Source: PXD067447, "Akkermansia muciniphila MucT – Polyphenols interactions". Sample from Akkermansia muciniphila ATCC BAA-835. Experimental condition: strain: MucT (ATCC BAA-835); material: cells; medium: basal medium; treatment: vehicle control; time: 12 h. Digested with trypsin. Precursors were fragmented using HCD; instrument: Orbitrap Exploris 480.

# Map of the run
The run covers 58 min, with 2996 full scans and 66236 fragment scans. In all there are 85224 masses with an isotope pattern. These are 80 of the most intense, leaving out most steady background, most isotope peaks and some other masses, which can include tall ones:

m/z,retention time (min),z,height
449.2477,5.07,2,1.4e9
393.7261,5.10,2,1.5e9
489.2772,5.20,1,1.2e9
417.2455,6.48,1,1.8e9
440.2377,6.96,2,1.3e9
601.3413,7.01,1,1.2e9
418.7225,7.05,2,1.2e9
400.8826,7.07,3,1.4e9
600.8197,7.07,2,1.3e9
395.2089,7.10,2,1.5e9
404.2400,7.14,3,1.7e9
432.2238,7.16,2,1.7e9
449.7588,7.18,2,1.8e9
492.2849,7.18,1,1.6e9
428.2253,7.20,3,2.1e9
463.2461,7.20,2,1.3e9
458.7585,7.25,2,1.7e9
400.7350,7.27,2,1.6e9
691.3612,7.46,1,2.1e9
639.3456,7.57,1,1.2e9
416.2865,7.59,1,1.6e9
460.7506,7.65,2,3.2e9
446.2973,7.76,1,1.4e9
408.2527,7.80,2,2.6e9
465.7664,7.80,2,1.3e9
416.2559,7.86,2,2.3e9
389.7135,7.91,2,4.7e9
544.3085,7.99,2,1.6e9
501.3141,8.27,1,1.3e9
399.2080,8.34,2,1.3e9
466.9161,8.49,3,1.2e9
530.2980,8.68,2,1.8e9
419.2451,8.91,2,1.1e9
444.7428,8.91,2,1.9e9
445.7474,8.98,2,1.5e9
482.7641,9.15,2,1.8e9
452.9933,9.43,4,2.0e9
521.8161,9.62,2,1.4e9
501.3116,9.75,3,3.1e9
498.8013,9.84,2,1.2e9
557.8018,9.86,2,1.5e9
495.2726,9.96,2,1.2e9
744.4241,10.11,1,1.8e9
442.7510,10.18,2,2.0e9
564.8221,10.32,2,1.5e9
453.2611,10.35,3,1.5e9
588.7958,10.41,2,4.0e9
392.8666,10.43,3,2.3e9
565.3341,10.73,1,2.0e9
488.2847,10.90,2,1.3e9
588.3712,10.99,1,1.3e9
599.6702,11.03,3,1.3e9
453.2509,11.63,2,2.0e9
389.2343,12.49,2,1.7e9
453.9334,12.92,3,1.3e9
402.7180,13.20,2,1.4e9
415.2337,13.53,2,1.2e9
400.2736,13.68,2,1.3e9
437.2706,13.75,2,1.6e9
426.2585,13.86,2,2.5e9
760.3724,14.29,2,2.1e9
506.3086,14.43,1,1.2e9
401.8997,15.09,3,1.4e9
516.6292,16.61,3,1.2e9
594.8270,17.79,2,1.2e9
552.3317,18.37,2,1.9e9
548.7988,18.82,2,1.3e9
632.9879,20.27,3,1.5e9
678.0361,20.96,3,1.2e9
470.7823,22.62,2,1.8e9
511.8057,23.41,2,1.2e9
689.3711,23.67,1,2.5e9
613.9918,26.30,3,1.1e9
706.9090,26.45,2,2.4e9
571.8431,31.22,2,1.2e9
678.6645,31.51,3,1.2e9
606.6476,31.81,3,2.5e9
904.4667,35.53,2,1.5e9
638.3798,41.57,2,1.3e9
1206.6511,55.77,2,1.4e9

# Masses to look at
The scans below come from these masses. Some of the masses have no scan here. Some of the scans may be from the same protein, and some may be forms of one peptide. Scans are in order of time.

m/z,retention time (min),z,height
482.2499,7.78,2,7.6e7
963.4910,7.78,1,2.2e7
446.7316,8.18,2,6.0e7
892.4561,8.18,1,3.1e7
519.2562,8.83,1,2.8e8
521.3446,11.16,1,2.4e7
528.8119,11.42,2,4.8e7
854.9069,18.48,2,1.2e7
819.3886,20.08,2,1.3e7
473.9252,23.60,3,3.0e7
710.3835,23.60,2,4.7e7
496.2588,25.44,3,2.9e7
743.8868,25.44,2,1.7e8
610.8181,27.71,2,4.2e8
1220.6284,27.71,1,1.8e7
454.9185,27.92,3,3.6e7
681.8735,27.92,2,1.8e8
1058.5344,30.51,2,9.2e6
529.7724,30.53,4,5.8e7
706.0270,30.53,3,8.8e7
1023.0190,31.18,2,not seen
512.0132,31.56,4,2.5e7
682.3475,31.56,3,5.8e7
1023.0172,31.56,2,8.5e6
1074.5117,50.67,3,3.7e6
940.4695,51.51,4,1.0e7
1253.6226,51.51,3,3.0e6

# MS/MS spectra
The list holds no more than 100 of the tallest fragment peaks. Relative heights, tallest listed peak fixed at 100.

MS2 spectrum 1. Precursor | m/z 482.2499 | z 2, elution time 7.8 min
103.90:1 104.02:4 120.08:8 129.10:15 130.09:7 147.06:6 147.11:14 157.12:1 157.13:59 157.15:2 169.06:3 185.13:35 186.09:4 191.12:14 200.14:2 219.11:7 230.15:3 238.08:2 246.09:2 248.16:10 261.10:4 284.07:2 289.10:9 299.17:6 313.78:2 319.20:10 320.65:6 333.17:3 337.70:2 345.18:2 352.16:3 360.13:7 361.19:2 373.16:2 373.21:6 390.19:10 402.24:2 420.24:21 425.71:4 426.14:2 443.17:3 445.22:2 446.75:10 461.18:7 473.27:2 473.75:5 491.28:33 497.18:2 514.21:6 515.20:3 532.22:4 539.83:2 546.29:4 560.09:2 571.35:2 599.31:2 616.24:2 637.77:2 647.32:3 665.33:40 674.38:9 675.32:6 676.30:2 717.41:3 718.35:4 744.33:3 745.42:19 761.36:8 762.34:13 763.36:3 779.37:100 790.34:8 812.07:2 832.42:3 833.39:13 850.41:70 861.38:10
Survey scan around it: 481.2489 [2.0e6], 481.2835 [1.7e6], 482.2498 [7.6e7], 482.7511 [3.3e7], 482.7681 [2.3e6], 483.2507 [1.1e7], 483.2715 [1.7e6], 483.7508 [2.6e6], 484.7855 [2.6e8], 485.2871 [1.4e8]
Annotation: {"147.11": "y1", "248.16": "y2", "319.20": "y3", "420.24": "y4", "491.28": "y5", "665.33": "y6", "333.17": "y6^2+", "779.37": "y7", "390.19": "y7^2+", "850.41": "y8", "425.71": "y8^2+", "185.13": "b2", "299.17": "b3", "129.10": "y1-18", "130.09": "y1-17", "230.15": "y2-18", "402.24": "y4-18", "473.27": "y5-18", "647.32": "y6-18", "761.36": "y7-18", "762.34": "y7-17", "833.39": "y8-17", "157.13": "a2", "186.09": "internal AN", "246.09": "internal C[+71.0371]A", "261.10": "internal NC[+71.0371]-28", "289.10": "internal NC[+71.0371]", "360.13": "internal ANC[+71.0371]", "461.18": "internal NC[+71.0371]AT"}
Proposed sequence: LANC[+71.0371]ATATK
Match confidence: high, 90%
Alternative assignments: none
From: Large ribosomal subunit protein uL18 (rplR, B2UQM6)

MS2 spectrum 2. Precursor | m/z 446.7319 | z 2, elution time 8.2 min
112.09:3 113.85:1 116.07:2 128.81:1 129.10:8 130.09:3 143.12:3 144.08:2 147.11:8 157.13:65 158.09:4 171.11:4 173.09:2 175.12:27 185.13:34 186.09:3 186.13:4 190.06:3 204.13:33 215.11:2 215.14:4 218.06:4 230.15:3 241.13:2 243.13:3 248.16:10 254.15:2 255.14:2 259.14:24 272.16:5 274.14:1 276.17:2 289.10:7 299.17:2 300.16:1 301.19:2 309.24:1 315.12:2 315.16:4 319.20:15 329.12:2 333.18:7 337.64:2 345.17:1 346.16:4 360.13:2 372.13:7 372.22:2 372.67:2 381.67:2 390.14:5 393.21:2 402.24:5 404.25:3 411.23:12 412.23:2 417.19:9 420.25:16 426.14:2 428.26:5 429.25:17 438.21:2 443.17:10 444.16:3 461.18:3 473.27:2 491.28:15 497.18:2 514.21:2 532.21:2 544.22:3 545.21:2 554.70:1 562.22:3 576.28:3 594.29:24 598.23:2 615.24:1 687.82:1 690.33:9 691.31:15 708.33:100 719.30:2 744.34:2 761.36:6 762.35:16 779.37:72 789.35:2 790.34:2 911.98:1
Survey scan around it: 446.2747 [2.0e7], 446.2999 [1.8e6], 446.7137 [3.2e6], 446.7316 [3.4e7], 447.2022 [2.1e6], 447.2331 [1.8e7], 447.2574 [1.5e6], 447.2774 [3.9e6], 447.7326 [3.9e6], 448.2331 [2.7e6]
Relative to scan 1, the neutral mass is about 71.04 Da lighter. The peaks in common include scan 1's b2, b3, y1, y2, y3, y4 and y5. Shifted by that mass: that scan's y6 to 594.29, y7 to 708.33, y8 to 779.37.
Annotation: {"147.11": "y1", "248.16": "y2", "319.20": "y3", "420.25": "y4", "491.28": "y5", "594.29": "y6", "708.33": "y7", "779.37": "y8", "185.13": "b2", "299.17": "b3", "129.10": "y1-18", "130.09": "y1-17", "230.15": "y2-18", "301.19": "y3-18", "473.27": "y5-18", "576.28": "y6-18", "690.33": "y7-18", "691.31": "y7-17", "346.16": "y7-17^2+", "761.36": "y8-18", "762.35": "y8-17", "157.13": "a2", "438.21": "prec-17^2+", "158.09": "internal AN-28", "173.09": "internal AT", "186.09": "internal AN", "190.06": "internal NC-28", "218.06": "internal NC", "274.14": "internal TAT", "289.10": "internal ANC", "345.17": "internal ATAT", "360.13": "internal ANCA", "390.14": "internal NCAT"}
Proposed sequence: LANCATATK
Match confidence: very high, 99%
Alternative assignments: none
From: Large ribosomal subunit protein uL18 (rplR, B2UQM6)

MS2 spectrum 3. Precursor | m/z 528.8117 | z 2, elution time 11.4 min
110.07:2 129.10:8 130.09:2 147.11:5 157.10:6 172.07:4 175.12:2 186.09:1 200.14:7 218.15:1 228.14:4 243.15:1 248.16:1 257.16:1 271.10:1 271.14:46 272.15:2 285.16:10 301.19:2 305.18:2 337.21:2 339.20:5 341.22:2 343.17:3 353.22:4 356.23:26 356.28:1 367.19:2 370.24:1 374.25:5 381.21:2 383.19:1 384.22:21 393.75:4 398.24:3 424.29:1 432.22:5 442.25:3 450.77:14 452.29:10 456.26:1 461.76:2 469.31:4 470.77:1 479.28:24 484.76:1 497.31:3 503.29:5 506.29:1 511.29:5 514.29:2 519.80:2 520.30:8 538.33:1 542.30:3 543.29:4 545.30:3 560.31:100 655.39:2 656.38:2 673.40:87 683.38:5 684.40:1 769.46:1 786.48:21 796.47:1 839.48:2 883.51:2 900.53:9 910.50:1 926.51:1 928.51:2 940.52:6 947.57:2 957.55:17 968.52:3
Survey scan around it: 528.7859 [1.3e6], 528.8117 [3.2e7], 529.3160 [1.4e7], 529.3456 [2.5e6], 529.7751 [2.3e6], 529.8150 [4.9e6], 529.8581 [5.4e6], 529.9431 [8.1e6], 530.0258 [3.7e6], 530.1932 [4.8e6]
Annotation: {"147.11": "y1", "218.15": "y2", "374.25": "y3", "503.29": "y4", "560.31": "y5", "673.40": "y6", "337.21": "y6^2+", "786.48": "y7", "393.75": "y7^2+", "900.53": "y8", "450.77": "y8^2+", "957.55": "y9", "479.28": "y9^2+", "157.10": "b2", "271.14": "b3", "384.22": "b4", "497.31": "b5", "839.48": "b8", "910.50": "b9", "130.09": "y1-17", "200.14": "y2-18", "542.30": "y5-18", "543.29": "y5-17", "272.15": "y5-17^2+", "655.39": "y6-18", "769.46": "y7-17", "442.25": "y8-17^2+", "940.52": "y9-17", "470.77": "y9-17^2+", "367.19": "b4-17", "129.10": "a2", "243.15": "a3", "356.23": "a4", "469.31": "a5", "519.80": "prec-18^2+", "520.30": "prec-17^2+", "172.07": "internal GN", "228.14": "internal NL", "285.16": "internal GNL", "341.22": "internal NLI", "343.17": "internal GER", "398.24": "internal GNLI", "456.26": "internal IGER"}
Proposed sequence: VGNLIGERAK
Match confidence: very high, 99%
Alternative assignments: none
From: Large ribosomal subunit protein uL18 (rplR, B2UQM6)

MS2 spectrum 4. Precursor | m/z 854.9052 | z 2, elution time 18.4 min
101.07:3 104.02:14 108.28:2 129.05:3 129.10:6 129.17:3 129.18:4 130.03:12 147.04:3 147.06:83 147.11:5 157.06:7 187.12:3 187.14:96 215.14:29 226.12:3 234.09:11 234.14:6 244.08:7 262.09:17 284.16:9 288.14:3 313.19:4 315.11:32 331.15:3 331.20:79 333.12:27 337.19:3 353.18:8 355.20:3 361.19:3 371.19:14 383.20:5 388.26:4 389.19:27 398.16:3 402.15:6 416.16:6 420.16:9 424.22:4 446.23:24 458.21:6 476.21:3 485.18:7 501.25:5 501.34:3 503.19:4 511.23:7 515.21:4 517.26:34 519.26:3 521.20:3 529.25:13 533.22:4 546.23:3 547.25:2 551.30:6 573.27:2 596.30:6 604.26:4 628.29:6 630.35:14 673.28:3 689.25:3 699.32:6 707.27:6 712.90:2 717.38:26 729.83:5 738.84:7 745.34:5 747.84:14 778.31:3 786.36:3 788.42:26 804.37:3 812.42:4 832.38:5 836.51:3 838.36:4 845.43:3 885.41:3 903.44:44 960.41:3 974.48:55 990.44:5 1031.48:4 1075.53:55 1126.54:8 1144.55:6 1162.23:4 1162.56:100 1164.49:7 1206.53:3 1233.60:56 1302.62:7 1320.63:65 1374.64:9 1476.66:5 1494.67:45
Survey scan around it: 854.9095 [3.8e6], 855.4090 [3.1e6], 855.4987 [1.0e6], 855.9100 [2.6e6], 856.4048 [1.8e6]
Annotation: {"147.11": "y1", "234.14": "y2", "331.20": "y3", "446.23": "y4", "517.26": "y5", "630.35": "y6", "717.38": "y7", "788.42": "y8", "903.44": "y9", "974.48": "y10", "1075.53": "y11", "1162.56": "y12", "1233.60": "y13", "1320.63": "y14", "1494.67": "y15", "747.84": "y15^2+", "215.14": "b2", "389.19": "b3", "476.21": "b4", "547.25": "b5", "129.10": "y1-18", "313.19": "y3-18", "1144.55": "y12-18", "573.27": "y12-17^2+", "1302.62": "y14-18", "1476.66": "y15-18", "738.84": "y15-18^2+", "187.14": "a2", "361.19": "a3", "519.26": "a5", "234.09": "internal C[+71.0371]S-28", "244.08": "internal C[+71.0371]S-18", "262.09": "internal C[+71.0371]S", "288.14": "internal IC[+71.0371]", "315.11": "internal C[+71.0371]SA-18", "333.12": "internal C[+71.0371]SA", "420.16": "internal C[+71.0371]SAS"}
Proposed sequence: TIC[+71.0371]SASTADASIADPSK
Match confidence: high, 90%
Alternative assignments: none
From: Large ribosomal subunit protein uL18 (rplR, B2UQM6)

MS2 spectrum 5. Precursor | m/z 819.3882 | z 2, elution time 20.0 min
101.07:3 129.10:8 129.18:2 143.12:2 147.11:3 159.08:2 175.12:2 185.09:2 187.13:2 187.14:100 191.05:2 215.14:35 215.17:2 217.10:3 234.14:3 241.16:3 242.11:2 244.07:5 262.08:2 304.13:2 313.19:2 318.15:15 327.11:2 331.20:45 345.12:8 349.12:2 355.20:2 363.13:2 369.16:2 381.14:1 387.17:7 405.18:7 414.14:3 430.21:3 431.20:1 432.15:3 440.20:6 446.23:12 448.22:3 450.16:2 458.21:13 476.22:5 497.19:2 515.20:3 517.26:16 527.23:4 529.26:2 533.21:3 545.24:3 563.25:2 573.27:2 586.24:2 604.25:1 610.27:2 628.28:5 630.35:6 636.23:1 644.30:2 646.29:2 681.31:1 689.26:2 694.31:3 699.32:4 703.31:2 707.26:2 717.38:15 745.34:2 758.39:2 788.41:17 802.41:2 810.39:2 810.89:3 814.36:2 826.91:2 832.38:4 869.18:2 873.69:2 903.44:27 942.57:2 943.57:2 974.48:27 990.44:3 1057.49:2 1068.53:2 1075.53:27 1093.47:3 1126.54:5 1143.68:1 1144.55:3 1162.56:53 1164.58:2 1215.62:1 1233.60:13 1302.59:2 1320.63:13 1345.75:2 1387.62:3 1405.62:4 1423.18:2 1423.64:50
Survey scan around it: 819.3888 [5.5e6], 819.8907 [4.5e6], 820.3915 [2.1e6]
Compared with scan 4, this peptide measures about 71.03 Da lighter. Shared peaks include that scan's y7, y8, y9, y10, y11, y12, y13 and y14. Shifted by that mass: that scan's b3 to 318.15, b4 to 405.18, b5 to 476.22, y15 to 1423.64.
Annotation: {"147.11": "y1", "234.14": "y2", "331.20": "y3", "446.23": "y4", "517.26": "y5", "630.35": "y6", "717.38": "y7", "788.41": "y8", "903.44": "y9", "974.48": "y10", "1075.53": "y11", "1162.56": "y12", "1233.60": "y13", "1320.63": "y14", "1423.64": "y15", "215.14": "b2", "318.15": "b3", "405.18": "b4", "476.22": "b5", "563.25": "b6", "129.10": "y1-18", "313.19": "y3-18", "529.26": "y11-18^2+", "1144.55": "y12-18", "573.27": "y12-17^2+", "1405.62": "y15-18", "703.31": "y15-18^2+", "387.17": "b4-18", "458.21": "b5-18", "545.24": "b6-18", "646.29": "b7-18", "187.14": "a2", "448.22": "a5", "159.08": "internal SA", "185.09": "internal PS", "191.05": "internal CS", "217.10": "internal IC", "244.07": "internal CSA-18", "262.08": "internal CSA", "304.13": "internal ICS", "349.12": "internal CSAS"}
Proposed sequence: TICSASTADASIADPSK
Match confidence: very high, 99%
Alternative assignments: none
From: Large ribosomal subunit protein uL18 (rplR, B2UQM6)

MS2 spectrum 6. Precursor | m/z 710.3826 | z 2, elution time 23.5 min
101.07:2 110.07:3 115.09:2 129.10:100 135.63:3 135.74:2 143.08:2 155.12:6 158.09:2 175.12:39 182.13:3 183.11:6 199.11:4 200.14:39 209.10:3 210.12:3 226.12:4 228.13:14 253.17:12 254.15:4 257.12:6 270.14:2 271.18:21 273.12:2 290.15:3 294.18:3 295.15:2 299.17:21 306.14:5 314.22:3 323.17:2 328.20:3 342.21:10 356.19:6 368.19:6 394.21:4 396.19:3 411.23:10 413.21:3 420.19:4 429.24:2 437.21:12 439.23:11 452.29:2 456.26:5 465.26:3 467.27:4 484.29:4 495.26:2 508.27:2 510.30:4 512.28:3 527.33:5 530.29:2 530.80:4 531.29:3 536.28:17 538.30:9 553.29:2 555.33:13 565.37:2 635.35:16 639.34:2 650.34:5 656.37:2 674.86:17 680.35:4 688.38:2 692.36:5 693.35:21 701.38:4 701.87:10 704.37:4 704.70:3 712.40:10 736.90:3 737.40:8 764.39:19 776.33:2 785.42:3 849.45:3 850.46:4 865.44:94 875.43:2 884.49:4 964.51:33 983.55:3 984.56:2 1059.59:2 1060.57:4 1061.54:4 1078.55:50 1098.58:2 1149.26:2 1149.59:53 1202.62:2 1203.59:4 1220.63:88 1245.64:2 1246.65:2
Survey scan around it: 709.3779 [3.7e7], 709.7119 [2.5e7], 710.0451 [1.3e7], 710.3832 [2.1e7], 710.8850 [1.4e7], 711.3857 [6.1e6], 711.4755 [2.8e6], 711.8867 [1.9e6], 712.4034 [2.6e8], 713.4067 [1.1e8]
Annotation: {"175.12": "y1", "290.15": "y2", "437.21": "y3", "536.28": "y4", "635.35": "y5", "764.39": "y6", "865.44": "y7", "964.51": "y8", "1078.55": "y9", "1149.59": "y10", "1220.63": "y11", "674.86": "y12^2+", "200.14": "b2", "271.18": "b3", "342.21": "b4", "456.26": "b5", "555.33": "b6", "656.37": "b7", "785.42": "b8", "884.49": "b9", "983.55": "b10", "1245.64": "b12", "158.09": "y1-17", "273.12": "y2-17", "420.19": "y3-17", "1202.62": "y11-18", "1203.59": "y11-17", "182.13": "b2-18", "183.11": "b2-17", "253.17": "b3-18", "439.23": "b5-17", "538.30": "b6-17", "639.34": "b7-17", "314.22": "a4", "527.33": "a6", "701.38": "prec-18^2+", "701.87": "prec-17^2+", "115.09": "internal AA-28", "143.08": "internal AA", "257.12": "internal AAN", "356.19": "internal AANV", "429.24": "internal VTEV", "1246.65": "b12 isotope"}
Proposed sequence: AKAANVTEVVFDR
Match confidence: very high, 99%
Alternative assignments: none
From: Large ribosomal subunit protein uL18 (rplR, B2UQM6)

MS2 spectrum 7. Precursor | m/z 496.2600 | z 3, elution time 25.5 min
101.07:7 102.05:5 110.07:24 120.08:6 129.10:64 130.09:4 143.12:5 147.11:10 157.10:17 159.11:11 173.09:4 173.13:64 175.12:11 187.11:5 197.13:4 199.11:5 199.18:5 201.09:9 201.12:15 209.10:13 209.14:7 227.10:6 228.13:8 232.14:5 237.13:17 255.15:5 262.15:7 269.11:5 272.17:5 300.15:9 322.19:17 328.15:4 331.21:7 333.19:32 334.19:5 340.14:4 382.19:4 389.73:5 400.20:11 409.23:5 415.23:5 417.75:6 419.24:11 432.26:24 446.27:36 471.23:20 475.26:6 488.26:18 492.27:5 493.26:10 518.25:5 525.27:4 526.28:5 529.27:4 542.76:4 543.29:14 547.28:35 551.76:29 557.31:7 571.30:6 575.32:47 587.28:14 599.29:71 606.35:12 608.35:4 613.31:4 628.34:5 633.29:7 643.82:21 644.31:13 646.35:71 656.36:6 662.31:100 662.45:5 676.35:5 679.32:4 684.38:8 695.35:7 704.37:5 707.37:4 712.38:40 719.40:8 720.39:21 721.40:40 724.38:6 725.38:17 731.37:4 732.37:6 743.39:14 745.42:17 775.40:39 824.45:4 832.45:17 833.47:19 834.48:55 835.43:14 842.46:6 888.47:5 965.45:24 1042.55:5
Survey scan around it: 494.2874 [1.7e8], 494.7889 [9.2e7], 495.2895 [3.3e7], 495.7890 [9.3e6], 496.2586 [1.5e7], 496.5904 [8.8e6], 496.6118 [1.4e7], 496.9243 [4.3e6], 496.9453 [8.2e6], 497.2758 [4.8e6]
Annotation: {"175.12": "y1", "232.14": "y2", "331.21": "y3", "432.26": "y4", "547.28": "y5", "662.31": "y6", "775.40": "y7", "888.47": "y8", "237.13": "b2", "400.20": "b3", "471.23": "b4", "599.29": "b5", "300.15": "b5^2+", "712.38": "b6", "415.23": "y4-17", "529.27": "y5-18", "644.31": "y6-18", "382.19": "b3-18", "695.35": "b6-17", "209.14": "a2", "571.30": "a5", "684.38": "a6", "101.07": "immonium Q", "110.07": "immonium H"}
Proposed sequence: HVYAQIIDDTVGR
Match confidence: very high, 99%
Alternative assignments: none
From: Large ribosomal subunit protein uL18 (rplR, B2UQM6)
Likely also present: SKTPEISVAELASR (3+, m/z 496.61): y2 262.15, y3 333.19, y4 446.27, y5 575.32, y6 646.35, b7 743.39, y7 745.42, y8 832.45, b8 842.46, b10 1042.55

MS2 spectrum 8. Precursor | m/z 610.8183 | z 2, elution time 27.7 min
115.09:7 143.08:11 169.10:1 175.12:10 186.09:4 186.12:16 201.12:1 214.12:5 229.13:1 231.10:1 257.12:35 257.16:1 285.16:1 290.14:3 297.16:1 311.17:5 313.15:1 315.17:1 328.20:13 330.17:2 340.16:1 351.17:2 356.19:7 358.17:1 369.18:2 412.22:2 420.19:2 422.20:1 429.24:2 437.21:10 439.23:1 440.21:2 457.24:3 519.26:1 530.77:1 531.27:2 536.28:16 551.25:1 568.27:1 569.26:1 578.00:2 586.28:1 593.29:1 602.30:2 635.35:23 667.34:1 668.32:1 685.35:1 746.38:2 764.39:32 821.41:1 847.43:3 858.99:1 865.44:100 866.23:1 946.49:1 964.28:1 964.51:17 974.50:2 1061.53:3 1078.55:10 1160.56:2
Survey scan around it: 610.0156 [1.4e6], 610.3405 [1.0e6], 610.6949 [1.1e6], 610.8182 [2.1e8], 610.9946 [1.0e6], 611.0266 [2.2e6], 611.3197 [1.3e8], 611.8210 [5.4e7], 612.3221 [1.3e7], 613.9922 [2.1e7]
Compared with scan 6, the neutral mass is about 199.13 Da lighter. Shared peaks include scan 6's y2, y3, y4, y5, y6, y7, y8 and y9. Moved by the same mass: scan 6's b4 to 143.08 (b2 here), b5 to 257.12 (b3 here), b6 to 356.19 (b4 here), b7 to 457.24 (b5 here), b8 to 586.28 (b6 here).
Annotation: {"175.12": "y1", "290.14": "y2", "437.21": "y3", "536.28": "y4", "635.35": "y5", "764.39": "y6", "865.44": "y7", "964.51": "y8", "1078.55": "y9", "143.08": "b2", "257.12": "b3", "356.19": "b4", "457.24": "b5", "586.28": "b6", "685.35": "b7", "420.19": "y3-17", "519.26": "y4-17", "746.38": "y6-18", "847.43": "y7-18", "1061.53": "y9-17", "530.77": "y9-18^2+", "531.27": "y9-17^2+", "439.23": "b5-18", "440.21": "b5-17", "568.27": "b6-18", "569.26": "b6-17", "667.34": "b7-18", "668.32": "b7-17", "115.09": "a2", "229.13": "a3", "328.20": "a4", "602.30": "prec-17^2+", "186.09": "internal AN", "186.12": "internal NV-28", "201.12": "internal VT", "214.12": "internal NV", "231.10": "internal TE", "285.16": "internal ANV", "297.16": "internal NVT-18", "315.17": "internal NVT", "330.17": "internal VTE"}
Proposed sequence: AANVTEVVFDR
Match confidence: very high, 99%
Alternative assignments: none
From: Large ribosomal subunit protein uL18 (rplR, B2UQM6)

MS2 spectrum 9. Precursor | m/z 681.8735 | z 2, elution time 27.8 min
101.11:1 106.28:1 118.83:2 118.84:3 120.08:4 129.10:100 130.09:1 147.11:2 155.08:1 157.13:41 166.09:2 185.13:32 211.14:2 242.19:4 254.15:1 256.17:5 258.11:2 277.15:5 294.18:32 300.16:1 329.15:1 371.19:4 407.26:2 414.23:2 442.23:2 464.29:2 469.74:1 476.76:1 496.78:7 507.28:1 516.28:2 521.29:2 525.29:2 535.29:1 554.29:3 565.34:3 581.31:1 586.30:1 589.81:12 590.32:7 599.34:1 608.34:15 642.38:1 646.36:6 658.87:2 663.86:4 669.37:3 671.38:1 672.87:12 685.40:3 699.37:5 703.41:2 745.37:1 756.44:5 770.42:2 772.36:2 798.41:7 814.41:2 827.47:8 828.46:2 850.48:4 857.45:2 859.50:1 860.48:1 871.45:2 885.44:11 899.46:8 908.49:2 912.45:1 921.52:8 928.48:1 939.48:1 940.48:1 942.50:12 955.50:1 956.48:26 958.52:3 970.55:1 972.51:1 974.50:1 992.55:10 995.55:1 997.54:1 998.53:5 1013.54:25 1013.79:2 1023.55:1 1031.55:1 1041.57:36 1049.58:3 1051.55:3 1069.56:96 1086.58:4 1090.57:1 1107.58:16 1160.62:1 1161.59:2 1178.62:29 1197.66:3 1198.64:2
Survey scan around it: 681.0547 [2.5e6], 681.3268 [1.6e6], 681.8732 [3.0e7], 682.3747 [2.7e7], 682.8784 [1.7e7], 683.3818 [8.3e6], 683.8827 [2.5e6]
Annotation: {"166.09": "y1", "294.18": "y2", "407.26": "y3", "464.29": "y4", "565.34": "y5", "850.48": "y7", "921.52": "y8", "992.55": "y9", "496.78": "y9^2+", "1107.58": "y10", "554.29": "y10^2+", "1178.62": "y11", "589.81": "y11^2+", "646.36": "y12^2+", "185.13": "b2", "256.17": "b3", "371.19": "b4", "442.23": "b5", "669.37": "b7", "798.41": "b8", "899.46": "b9", "956.48": "b10", "1069.56": "b11", "535.29": "b11^2+", "1197.66": "b12", "599.34": "b12^2+", "277.15": "y2-17", "1160.62": "y11-18", "1161.59": "y11-17", "469.74": "b10-18^2+", "1051.55": "b11-18", "590.32": "b12-18^2+", "157.13": "a2", "414.23": "a5", "770.42": "a8", "928.48": "a10", "1041.57": "a11", "672.87": "prec-18^2+", "242.19": "internal LK", "258.11": "internal ADA", "300.16": "internal LAD", "329.15": "internal ADAA", "101.11": "immonium K", "120.08": "immonium F"}
Proposed sequence: ALADAARETGLKF
Match confidence: very high, 99%
Alternative assignments: none
From: Large ribosomal subunit protein uL18 (rplR, B2UQM6)

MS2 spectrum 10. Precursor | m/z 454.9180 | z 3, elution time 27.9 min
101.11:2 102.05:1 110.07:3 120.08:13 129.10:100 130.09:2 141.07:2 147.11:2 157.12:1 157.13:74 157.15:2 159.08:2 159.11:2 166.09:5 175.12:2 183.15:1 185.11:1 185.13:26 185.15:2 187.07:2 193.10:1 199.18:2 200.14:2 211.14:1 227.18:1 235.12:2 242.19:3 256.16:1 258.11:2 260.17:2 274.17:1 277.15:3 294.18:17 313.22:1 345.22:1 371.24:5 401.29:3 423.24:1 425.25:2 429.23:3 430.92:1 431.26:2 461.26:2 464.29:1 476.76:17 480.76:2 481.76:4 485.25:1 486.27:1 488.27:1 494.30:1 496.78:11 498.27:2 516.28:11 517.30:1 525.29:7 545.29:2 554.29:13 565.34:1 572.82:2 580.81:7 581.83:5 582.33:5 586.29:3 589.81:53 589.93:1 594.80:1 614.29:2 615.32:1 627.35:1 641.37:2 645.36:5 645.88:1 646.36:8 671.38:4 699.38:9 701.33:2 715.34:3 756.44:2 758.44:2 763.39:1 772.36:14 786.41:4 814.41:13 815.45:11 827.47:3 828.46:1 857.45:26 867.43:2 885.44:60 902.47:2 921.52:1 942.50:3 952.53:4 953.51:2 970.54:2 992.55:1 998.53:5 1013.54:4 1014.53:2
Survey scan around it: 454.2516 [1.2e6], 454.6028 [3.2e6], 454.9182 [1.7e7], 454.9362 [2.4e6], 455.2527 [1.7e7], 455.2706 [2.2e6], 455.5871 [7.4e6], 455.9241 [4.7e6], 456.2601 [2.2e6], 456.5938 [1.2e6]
Same neutral mass as scan 9, at another charge and at about the same time. Recurring here: scan 9's y4, y5, y8, y9, y9^2+, y10^2+, y11^2+ and y12^2+.
Annotation: {"166.09": "y1", "294.18": "y2", "464.29": "y4", "565.34": "y5", "921.52": "y8", "461.26": "y8^2+", "992.55": "y9", "496.78": "y9^2+", "554.29": "y10^2+", "589.81": "y11^2+", "646.36": "y12^2+", "185.13": "b2", "256.16": "b3", "277.15": "y2-17", "545.29": "y10-18^2+", "580.81": "y11-18^2+", "157.13": "a2", "258.11": "internal ADA", "101.11": "immonium K", "102.05": "immonium E", "120.08": "immonium F"}
Proposed sequence: ALADAARETGLKF
Match confidence: very high, 99%
Alternative assignments: none
From: Large ribosomal subunit protein uL18 (rplR, B2UQM6)
Likely also present: AKLPHGLEDLIR (3+, m/z 454.60): y1 175.12, b2 200.14, b3 313.22, y3 401.29, y5 645.36, y6 758.44, y8 952.53

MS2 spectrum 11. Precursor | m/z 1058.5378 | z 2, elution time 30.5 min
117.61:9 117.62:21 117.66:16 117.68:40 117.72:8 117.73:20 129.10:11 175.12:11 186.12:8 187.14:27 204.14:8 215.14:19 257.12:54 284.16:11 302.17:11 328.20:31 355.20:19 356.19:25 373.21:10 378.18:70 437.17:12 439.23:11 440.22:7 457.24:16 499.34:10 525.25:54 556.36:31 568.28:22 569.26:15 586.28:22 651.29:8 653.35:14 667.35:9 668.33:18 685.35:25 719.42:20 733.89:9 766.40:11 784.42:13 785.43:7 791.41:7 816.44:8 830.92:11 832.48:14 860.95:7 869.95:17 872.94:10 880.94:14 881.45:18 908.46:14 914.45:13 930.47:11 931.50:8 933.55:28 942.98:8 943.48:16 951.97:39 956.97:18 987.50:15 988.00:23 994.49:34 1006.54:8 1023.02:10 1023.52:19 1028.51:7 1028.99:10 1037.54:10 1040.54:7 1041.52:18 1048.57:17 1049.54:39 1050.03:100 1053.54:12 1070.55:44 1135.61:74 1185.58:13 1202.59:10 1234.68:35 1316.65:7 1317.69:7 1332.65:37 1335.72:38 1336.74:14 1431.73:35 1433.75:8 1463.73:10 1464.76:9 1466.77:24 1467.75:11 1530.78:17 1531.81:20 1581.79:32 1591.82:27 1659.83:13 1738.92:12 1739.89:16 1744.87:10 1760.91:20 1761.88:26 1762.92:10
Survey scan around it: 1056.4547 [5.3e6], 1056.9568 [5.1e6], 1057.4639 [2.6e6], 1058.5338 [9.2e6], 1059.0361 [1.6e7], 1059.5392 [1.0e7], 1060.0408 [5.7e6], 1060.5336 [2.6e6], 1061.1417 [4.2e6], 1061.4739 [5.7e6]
Relative to scan 8, the neutral mass is about 895.44 Da heavier. Recurring here: that scan's b3, b4, b5, b6 and b7. Shifted by that mass: that scan's y1 to 1070.55 (y9 here), y2 to 1185.58 (y10 here), y3 to 1332.65 (y11 here), y4 to 1431.73 (y12 here), y5 to 1530.78 (y13 here).
Annotation: {"204.14": "y2", "378.18": "y3", "525.25": "y4", "653.35": "y5", "914.45": "y8", "1070.55": "y9", "1185.58": "y10", "1332.65": "y11", "1431.73": "y12", "1530.78": "y13", "1659.83": "y14", "1760.91": "y15", "880.94": "y15^2+", "930.47": "y16^2+", "987.50": "y17^2+", "1023.02": "y18^2+", "257.12": "b3", "356.19": "b4", "457.24": "b5", "586.28": "b6", "685.35": "b7", "784.42": "b8", "931.50": "b9", "1202.59": "b11", "1316.65": "b13", "1463.73": "b14", "1591.82": "b15", "1738.92": "b16", "869.95": "b16^2+", "956.97": "b17^2+", "129.10": "y1-18", "186.12": "y2-18", "1053.54": "y9-17", "439.23": "b5-18", "440.22": "b5-17", "568.28": "b6-18", "569.26": "b6-17", "667.35": "b7-18", "668.33": "b7-17", "766.40": "b8-18", "1028.51": "b10-18", "860.95": "b16-18^2+", "328.20": "a4", "1049.54": "prec-18^2+", "1050.03": "prec-17^2+", "988.00": "y17^2+ isotope"}
Proposed sequence: AANVTEVVFDRGGFKFC[+71.0371]GK
Match confidence: high, 90%
Alternative assignments: none
From: Large ribosomal subunit protein uL18 (rplR, B2UQM6)

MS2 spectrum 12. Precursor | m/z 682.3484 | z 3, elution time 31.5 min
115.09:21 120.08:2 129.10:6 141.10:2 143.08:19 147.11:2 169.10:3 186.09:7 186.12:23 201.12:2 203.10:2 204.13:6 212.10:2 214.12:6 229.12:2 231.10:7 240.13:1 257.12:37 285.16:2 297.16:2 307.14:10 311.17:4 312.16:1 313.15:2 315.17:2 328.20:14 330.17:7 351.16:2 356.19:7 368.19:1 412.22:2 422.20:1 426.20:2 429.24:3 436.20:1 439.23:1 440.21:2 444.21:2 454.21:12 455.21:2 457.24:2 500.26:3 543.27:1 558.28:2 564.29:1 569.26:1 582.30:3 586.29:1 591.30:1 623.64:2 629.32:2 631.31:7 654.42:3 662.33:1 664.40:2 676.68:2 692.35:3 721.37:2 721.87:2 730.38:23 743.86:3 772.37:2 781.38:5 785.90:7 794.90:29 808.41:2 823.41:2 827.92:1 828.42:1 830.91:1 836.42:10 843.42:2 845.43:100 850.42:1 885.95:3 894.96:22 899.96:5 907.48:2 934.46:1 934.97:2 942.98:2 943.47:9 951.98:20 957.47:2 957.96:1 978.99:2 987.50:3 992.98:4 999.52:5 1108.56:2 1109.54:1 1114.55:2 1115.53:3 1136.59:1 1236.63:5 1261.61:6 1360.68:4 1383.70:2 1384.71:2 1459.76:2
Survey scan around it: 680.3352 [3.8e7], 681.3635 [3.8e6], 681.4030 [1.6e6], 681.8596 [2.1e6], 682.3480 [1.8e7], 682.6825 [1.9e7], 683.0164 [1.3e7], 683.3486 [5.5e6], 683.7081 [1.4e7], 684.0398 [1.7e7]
Relative to scan 11, the neutral mass is about 71.04 Da lighter. Shared peaks include that scan's b3, b4, b5, b6 and y2. Shifted by that mass: that scan's y3 to 307.14, y4 to 454.21, y5 to 582.30, y8 to 843.42, y9 to 999.52.
Annotation: {"147.11": "y1", "204.13": "y2", "307.14": "y3", "454.21": "y4", "582.30": "y5", "843.42": "y8", "999.52": "y9", "500.26": "y9^2+", "1114.55": "y10", "1261.61": "y11", "631.31": "y11^2+", "1360.68": "y12", "1459.76": "y13", "730.38": "y13^2+", "794.90": "y14^2+", "845.43": "y15^2+", "894.96": "y16^2+", "951.98": "y17^2+", "987.50": "y18^2+", "143.08": "b2", "257.12": "b3", "356.19": "b4", "457.24": "b5", "586.29": "b6", "129.10": "y1-18", "186.12": "y2-18", "436.20": "y4-18", "721.37": "y13-18^2+", "721.87": "y13-17^2+", "785.90": "y14-18^2+", "836.42": "y15-18^2+", "885.95": "y16-18^2+", "942.98": "y17-18^2+", "943.47": "y17-17^2+", "978.99": "y18-17^2+", "439.23": "b5-18", "440.21": "b5-17", "569.26": "b6-17", "115.09": "a2", "328.20": "a4", "676.68": "prec-17^3+", "186.09": "internal AN", "201.12": "internal VT", "203.10": "internal TE-28", "214.12": "internal NV", "231.10": "internal TE", "285.16": "internal ANV", "297.16": "internal NVT-18", "315.17": "internal NVT", "330.17": "internal VTE", "429.24": "internal VTEV", "444.21": "internal NVTE", "120.08": "immonium F"}
Proposed sequence: AANVTEVVFDRGGFKFCGK
Match confidence: very high, 99%
Alternative assignments: none
From: Large ribosomal subunit protein uL18 (rplR, B2UQM6)

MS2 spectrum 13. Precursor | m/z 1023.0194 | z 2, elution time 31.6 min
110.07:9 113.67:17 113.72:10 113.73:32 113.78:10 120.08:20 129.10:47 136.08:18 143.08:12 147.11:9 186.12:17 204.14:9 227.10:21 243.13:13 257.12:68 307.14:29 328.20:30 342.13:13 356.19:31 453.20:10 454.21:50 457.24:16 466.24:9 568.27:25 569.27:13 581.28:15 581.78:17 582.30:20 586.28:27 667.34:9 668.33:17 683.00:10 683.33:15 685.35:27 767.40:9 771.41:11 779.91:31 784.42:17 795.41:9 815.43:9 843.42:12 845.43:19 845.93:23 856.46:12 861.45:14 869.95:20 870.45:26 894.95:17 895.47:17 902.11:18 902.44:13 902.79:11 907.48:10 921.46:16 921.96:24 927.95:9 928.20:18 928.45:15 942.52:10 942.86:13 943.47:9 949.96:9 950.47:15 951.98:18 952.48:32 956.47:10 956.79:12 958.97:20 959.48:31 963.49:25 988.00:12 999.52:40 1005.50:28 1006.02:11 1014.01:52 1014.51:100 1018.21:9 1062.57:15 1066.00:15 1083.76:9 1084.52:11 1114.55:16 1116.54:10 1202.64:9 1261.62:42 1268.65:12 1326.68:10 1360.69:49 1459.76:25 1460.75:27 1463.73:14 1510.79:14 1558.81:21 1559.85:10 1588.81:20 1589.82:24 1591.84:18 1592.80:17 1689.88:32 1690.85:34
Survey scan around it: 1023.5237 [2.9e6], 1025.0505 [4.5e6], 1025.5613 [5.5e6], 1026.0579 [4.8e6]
The same neutral mass as scan 12, at another charge and at about the same time. Shared peaks include that scan's y9, y10, y11, y12, y13, y15^2+, y16^2+ and y17^2+.
Annotation: {"147.11": "y1", "204.14": "y2", "307.14": "y3", "454.21": "y4", "582.30": "y5", "843.42": "y8", "999.52": "y9", "1114.55": "y10", "1261.62": "y11", "1360.69": "y12", "1459.76": "y13", "1588.81": "y14", "845.43": "y15^2+", "894.95": "y16^2+", "951.98": "y17^2+", "143.08": "b2", "257.12": "b3", "356.19": "b4", "457.24": "b5", "586.28": "b6", "685.35": "b7", "784.42": "b8", "1202.64": "b11", "1463.73": "b14", "1591.84": "b15", "869.95": "b16^2+", "921.46": "b17^2+", "949.96": "b18^2+", "129.10": "y1-18", "186.12": "y2-18", "943.47": "y17-17^2+", "568.27": "b6-18", "569.27": "b6-17", "667.34": "b7-18", "668.33": "b7-17", "767.40": "b8-17", "328.20": "a4", "1014.01": "prec-18^2+", "1014.51": "prec-17^2+", "120.08": "immonium F", "845.93": "y15^2+ isotope", "870.45": "b16^2+ isotope", "921.96": "b17^2+ isotope", "952.48": "y17^2+ isotope", "1589.82": "y14 isotope"}
Proposed sequence: AANVTEVVFDRGGFKFCGK
Match confidence: very high, 99%
Alternative assignments: none
From: Large ribosomal subunit protein uL18 (rplR, B2UQM6)

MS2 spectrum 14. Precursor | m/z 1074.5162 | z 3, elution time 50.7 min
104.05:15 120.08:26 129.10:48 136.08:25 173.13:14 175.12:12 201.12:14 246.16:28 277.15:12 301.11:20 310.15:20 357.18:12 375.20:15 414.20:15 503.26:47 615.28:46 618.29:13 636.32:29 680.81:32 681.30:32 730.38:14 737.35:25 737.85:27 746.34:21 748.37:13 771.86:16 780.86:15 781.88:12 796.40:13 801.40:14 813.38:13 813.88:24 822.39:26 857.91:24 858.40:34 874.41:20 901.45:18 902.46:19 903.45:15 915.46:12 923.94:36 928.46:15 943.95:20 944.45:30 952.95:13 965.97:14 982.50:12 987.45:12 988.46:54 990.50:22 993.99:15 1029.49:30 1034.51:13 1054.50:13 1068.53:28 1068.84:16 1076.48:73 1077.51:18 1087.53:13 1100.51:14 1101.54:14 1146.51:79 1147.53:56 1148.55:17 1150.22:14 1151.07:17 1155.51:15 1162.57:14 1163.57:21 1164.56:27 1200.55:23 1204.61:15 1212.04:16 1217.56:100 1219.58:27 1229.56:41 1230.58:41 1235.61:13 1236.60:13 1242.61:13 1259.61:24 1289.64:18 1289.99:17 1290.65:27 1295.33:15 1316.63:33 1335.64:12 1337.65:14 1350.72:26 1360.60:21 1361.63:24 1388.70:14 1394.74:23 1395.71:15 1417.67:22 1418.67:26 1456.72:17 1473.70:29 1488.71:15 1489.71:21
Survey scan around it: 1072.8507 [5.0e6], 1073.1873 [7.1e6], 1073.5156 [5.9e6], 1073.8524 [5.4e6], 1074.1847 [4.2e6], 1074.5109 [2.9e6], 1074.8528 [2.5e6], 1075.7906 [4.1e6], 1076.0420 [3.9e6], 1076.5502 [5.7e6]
Annotation: {"175.12": "y1", "246.16": "y2", "375.20": "y3", "503.26": "y5", "618.29": "y6", "746.34": "y7", "874.41": "y8", "988.46": "y9", "1146.51": "y11", "1217.56": "y12", "1316.63": "y13", "1417.67": "y14", "1488.71": "y15", "201.12": "b2", "1029.49": "b9", "1100.51": "b10", "1229.56": "b11", "615.28": "b11^2+", "1360.60": "b12", "680.81": "b12^2+", "1473.70": "b13", "737.35": "b13^2+", "780.86": "b14^2+", "952.95": "b18^2+", "1087.53": "y22-18^2+", "771.86": "b14-18^2+", "822.39": "b15-18^2+", "857.91": "b16-18^2+", "858.40": "b16-17^2+", "943.95": "b18-18^2+", "944.45": "b18-17^2+", "993.99": "b19-17^2+", "173.13": "a2", "301.11": "internal QDG", "104.05": "immonium M", "737.85": "b13^2+ isotope", "1418.67": "y14 isotope", "1489.71": "y15 isotope"}
Proposed sequence: LSDEEARDLAEMLSTAATVAASNQQDGAEAR isolated at M+1
Match confidence: high, 90%
Alternative assignments: none
From: Uncharacterized protein (Amuc_1601, B2ULN4)

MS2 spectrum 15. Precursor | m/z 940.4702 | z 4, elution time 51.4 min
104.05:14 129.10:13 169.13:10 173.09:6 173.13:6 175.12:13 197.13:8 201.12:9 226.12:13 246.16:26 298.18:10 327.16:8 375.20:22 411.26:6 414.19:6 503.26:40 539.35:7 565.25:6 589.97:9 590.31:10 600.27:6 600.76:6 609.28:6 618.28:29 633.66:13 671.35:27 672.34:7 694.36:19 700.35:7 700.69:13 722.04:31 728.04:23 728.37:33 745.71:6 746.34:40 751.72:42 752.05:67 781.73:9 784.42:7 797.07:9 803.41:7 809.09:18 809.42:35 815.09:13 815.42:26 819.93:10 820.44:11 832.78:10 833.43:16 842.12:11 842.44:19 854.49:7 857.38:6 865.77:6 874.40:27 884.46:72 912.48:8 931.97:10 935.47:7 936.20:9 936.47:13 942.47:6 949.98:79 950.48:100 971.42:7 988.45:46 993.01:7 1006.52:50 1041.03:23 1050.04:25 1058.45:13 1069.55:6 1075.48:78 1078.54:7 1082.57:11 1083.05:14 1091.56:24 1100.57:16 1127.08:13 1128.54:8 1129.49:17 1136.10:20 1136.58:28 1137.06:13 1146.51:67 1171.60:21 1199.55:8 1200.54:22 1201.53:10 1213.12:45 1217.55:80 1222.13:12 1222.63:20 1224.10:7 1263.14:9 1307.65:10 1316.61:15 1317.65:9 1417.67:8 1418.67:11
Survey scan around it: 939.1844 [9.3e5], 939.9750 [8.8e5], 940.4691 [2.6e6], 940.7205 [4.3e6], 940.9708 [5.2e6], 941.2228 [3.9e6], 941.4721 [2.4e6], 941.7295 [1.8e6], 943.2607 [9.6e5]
Annotation: {"175.12": "y1", "246.16": "y2", "375.20": "y3", "503.26": "y5", "618.28": "y6", "746.34": "y7", "874.40": "y8", "988.45": "y9", "1075.48": "y10", "1146.51": "y11", "1217.55": "y12", "609.28": "y12^2+", "1316.61": "y13", "1417.67": "y14", "197.13": "b2", "298.18": "b3", "411.26": "b4", "539.35": "b5", "854.49": "b8", "784.42": "b14^2+", "819.93": "b15^2+", "884.46": "b16^2+", "589.97": "b16^3+", "949.98": "b17^2+", "633.66": "b17^3+", "1006.52": "b18^2+", "671.35": "b18^3+", "1050.04": "b19^2+", "700.35": "b19^3+", "1100.57": "b20^2+", "1136.10": "b21^2+", "1171.60": "b22^2+", "1222.13": "b23^2+", "815.09": "b23^3+", "600.27": "y6-18", "857.38": "y8-17", "971.42": "y9-17", "1058.45": "y10-17", "1129.49": "y11-17", "565.25": "y11-17^2+", "1199.55": "y12-18", "1200.54": "y12-17", "600.76": "y12-17^2+", "1041.03": "b19-18^2+", "1091.56": "b20-18^2+", "1127.08": "b21-18^2+", "1213.12": "b23-18^2+", "1263.14": "b24-17^2+", "169.13": "a2", "936.20": "prec-17^4+", "173.09": "internal TA", "173.13": "internal VT-28", "201.12": "internal VT", "104.05": "immonium M", "590.31": "b16^3+ isotope", "820.44": "b15^2+ isotope", "950.48": "b17^2+ isotope", "1222.63": "b23^2+ isotope", "1418.67": "y14 isotope"}
Proposed sequence: PVTLKLSDEEARDLAEMLSTAATVAASNQQDGAEAR
Match confidence: very high, 99%
Alternative assignments: none
From: Uncharacterized protein (Amuc_1601, B2ULN4)

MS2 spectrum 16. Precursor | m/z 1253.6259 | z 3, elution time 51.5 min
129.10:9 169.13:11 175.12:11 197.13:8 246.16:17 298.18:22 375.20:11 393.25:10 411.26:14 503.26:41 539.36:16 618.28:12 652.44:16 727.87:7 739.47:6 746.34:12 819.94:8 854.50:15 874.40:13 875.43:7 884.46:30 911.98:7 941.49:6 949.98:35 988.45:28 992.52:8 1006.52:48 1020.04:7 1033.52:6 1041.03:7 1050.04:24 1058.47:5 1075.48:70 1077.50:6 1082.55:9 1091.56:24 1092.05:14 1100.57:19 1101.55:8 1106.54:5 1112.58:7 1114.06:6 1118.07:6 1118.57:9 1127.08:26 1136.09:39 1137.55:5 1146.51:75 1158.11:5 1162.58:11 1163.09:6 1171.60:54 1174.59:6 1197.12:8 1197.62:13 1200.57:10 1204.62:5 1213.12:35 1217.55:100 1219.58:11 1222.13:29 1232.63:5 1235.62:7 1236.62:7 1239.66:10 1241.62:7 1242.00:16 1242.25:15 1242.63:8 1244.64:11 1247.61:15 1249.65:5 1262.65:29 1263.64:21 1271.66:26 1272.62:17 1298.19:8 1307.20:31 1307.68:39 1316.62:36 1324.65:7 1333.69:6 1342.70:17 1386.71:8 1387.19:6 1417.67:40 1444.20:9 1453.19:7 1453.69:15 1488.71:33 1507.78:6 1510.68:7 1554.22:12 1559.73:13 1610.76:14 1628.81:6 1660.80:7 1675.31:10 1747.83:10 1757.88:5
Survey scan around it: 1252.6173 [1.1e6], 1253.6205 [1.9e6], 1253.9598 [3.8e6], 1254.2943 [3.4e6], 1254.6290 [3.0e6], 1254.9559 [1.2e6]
Same neutral mass as scan 15, at another charge and at about the same time. Shared peaks include scan 15's y7, y8, y9, y10, y11, y12, y13 and y14.
Annotation: {"175.12": "y1", "246.16": "y2", "375.20": "y3", "503.26": "y5", "618.28": "y6", "746.34": "y7", "874.40": "y8", "988.45": "y9", "1075.48": "y10", "1146.51": "y11", "1217.55": "y12", "1316.62": "y13", "1417.67": "y14", "1488.71": "y15", "1559.73": "y16", "1660.80": "y17", "1747.83": "y18", "1453.19": "y28^2+", "1554.22": "y30^2+", "1610.76": "y31^2+", "197.13": "b2", "298.18": "b3", "411.26": "b4", "539.36": "b5", "652.44": "b6", "739.47": "b7", "854.50": "b8", "1112.58": "b10", "819.94": "b15^2+", "884.46": "b16^2+", "949.98": "b17^2+", "1006.52": "b18^2+", "1050.04": "b19^2+", "1100.57": "b20^2+", "1136.09": "b21^2+", "1171.60": "b22^2+", "1222.13": "b23^2+", "1271.66": "b24^2+", "1342.70": "b26^2+", "1628.81": "b31^2+", "393.25": "b4-18", "1041.03": "b19-18^2+", "1091.56": "b20-18^2+", "1092.05": "b20-17^2+", "1127.08": "b21-18^2+", "1163.09": "b22-17^2+", "1213.12": "b23-18^2+", "1262.65": "b24-18^2+", "1333.69": "b26-18^2+", "169.13": "a2", "1453.69": "y28^2+ isotope"}
Proposed sequence: PVTLKLSDEEARDLAEMLSTAATVAASNQQDGAEAR
Match confidence: very high, 99%
Alternative assignments: none
From: Uncharacterized protein (Amuc_1601, B2ULN4)

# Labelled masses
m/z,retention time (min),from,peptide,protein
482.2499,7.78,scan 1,LANC[+71.0371]ATATK,rplR
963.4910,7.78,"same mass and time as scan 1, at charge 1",LANC[+71.0371]ATATK,rplR
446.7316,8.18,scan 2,LANCATATK,rplR
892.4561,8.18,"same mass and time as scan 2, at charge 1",LANCATATK,rplR
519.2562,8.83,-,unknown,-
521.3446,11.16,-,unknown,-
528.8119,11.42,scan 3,VGNLIGERAK,rplR
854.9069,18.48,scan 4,TIC[+71.0371]SASTADASIADPSK,rplR
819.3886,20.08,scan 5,TICSASTADASIADPSK,rplR
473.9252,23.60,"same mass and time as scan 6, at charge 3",AKAANVTEVVFDR,rplR
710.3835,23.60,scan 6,AKAANVTEVVFDR,rplR
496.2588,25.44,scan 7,HVYAQIIDDTVGR,rplR
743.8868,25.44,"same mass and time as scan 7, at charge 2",HVYAQIIDDTVGR,rplR
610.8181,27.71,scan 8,AANVTEVVFDR,rplR
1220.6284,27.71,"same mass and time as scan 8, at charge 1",AANVTEVVFDR,rplR
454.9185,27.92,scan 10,ALADAARETGLKF,rplR
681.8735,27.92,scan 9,ALADAARETGLKF,rplR
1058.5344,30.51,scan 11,AANVTEVVFDRGGFKFC[+71.0371]GK,rplR
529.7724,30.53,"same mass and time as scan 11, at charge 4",AANVTEVVFDRGGFKFC[+71.0371]GK,rplR
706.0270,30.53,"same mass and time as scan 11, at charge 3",AANVTEVVFDRGGFKFC[+71.0371]GK,rplR
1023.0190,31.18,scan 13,AANVTEVVFDRGGFKFCGK,rplR
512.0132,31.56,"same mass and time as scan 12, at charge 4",AANVTEVVFDRGGFKFCGK,rplR
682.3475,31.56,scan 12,AANVTEVVFDRGGFKFCGK,rplR
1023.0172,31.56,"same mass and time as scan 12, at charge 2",AANVTEVVFDRGGFKFCGK,rplR
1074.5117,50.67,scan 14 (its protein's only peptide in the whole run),LSDEEARDLAEMLSTAATVAASNQQDGAEAR isolated at M+1,Uncharacterized protein (B2ULN4) (rests on one peptide)
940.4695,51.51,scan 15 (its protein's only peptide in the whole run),PVTLKLSDEEARDLAEMLSTAATVAASNQQDGAEAR,Uncharacterized protein (B2ULN4) (rests on one peptide)
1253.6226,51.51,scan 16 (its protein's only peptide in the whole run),PVTLKLSDEEARDLAEMLSTAATVAASNQQDGAEAR,Uncharacterized protein (B2ULN4) (rests on one peptide)

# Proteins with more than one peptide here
- Scans 1, 2, 3, 4, 5, 6, 7, 8, 9, 10, 11, 12 and 13: 8 peptides of Large ribosomal subunit protein uL18 (rplR, B2UQM6). These scans cover residues 38-105 and 108-120 of its 120 residues.
- Scans 14, 15 and 16: 2 peptides of Uncharacterized protein (Amuc_1601, B2ULN4). These scans cover residues 2-37 of its 157 residues.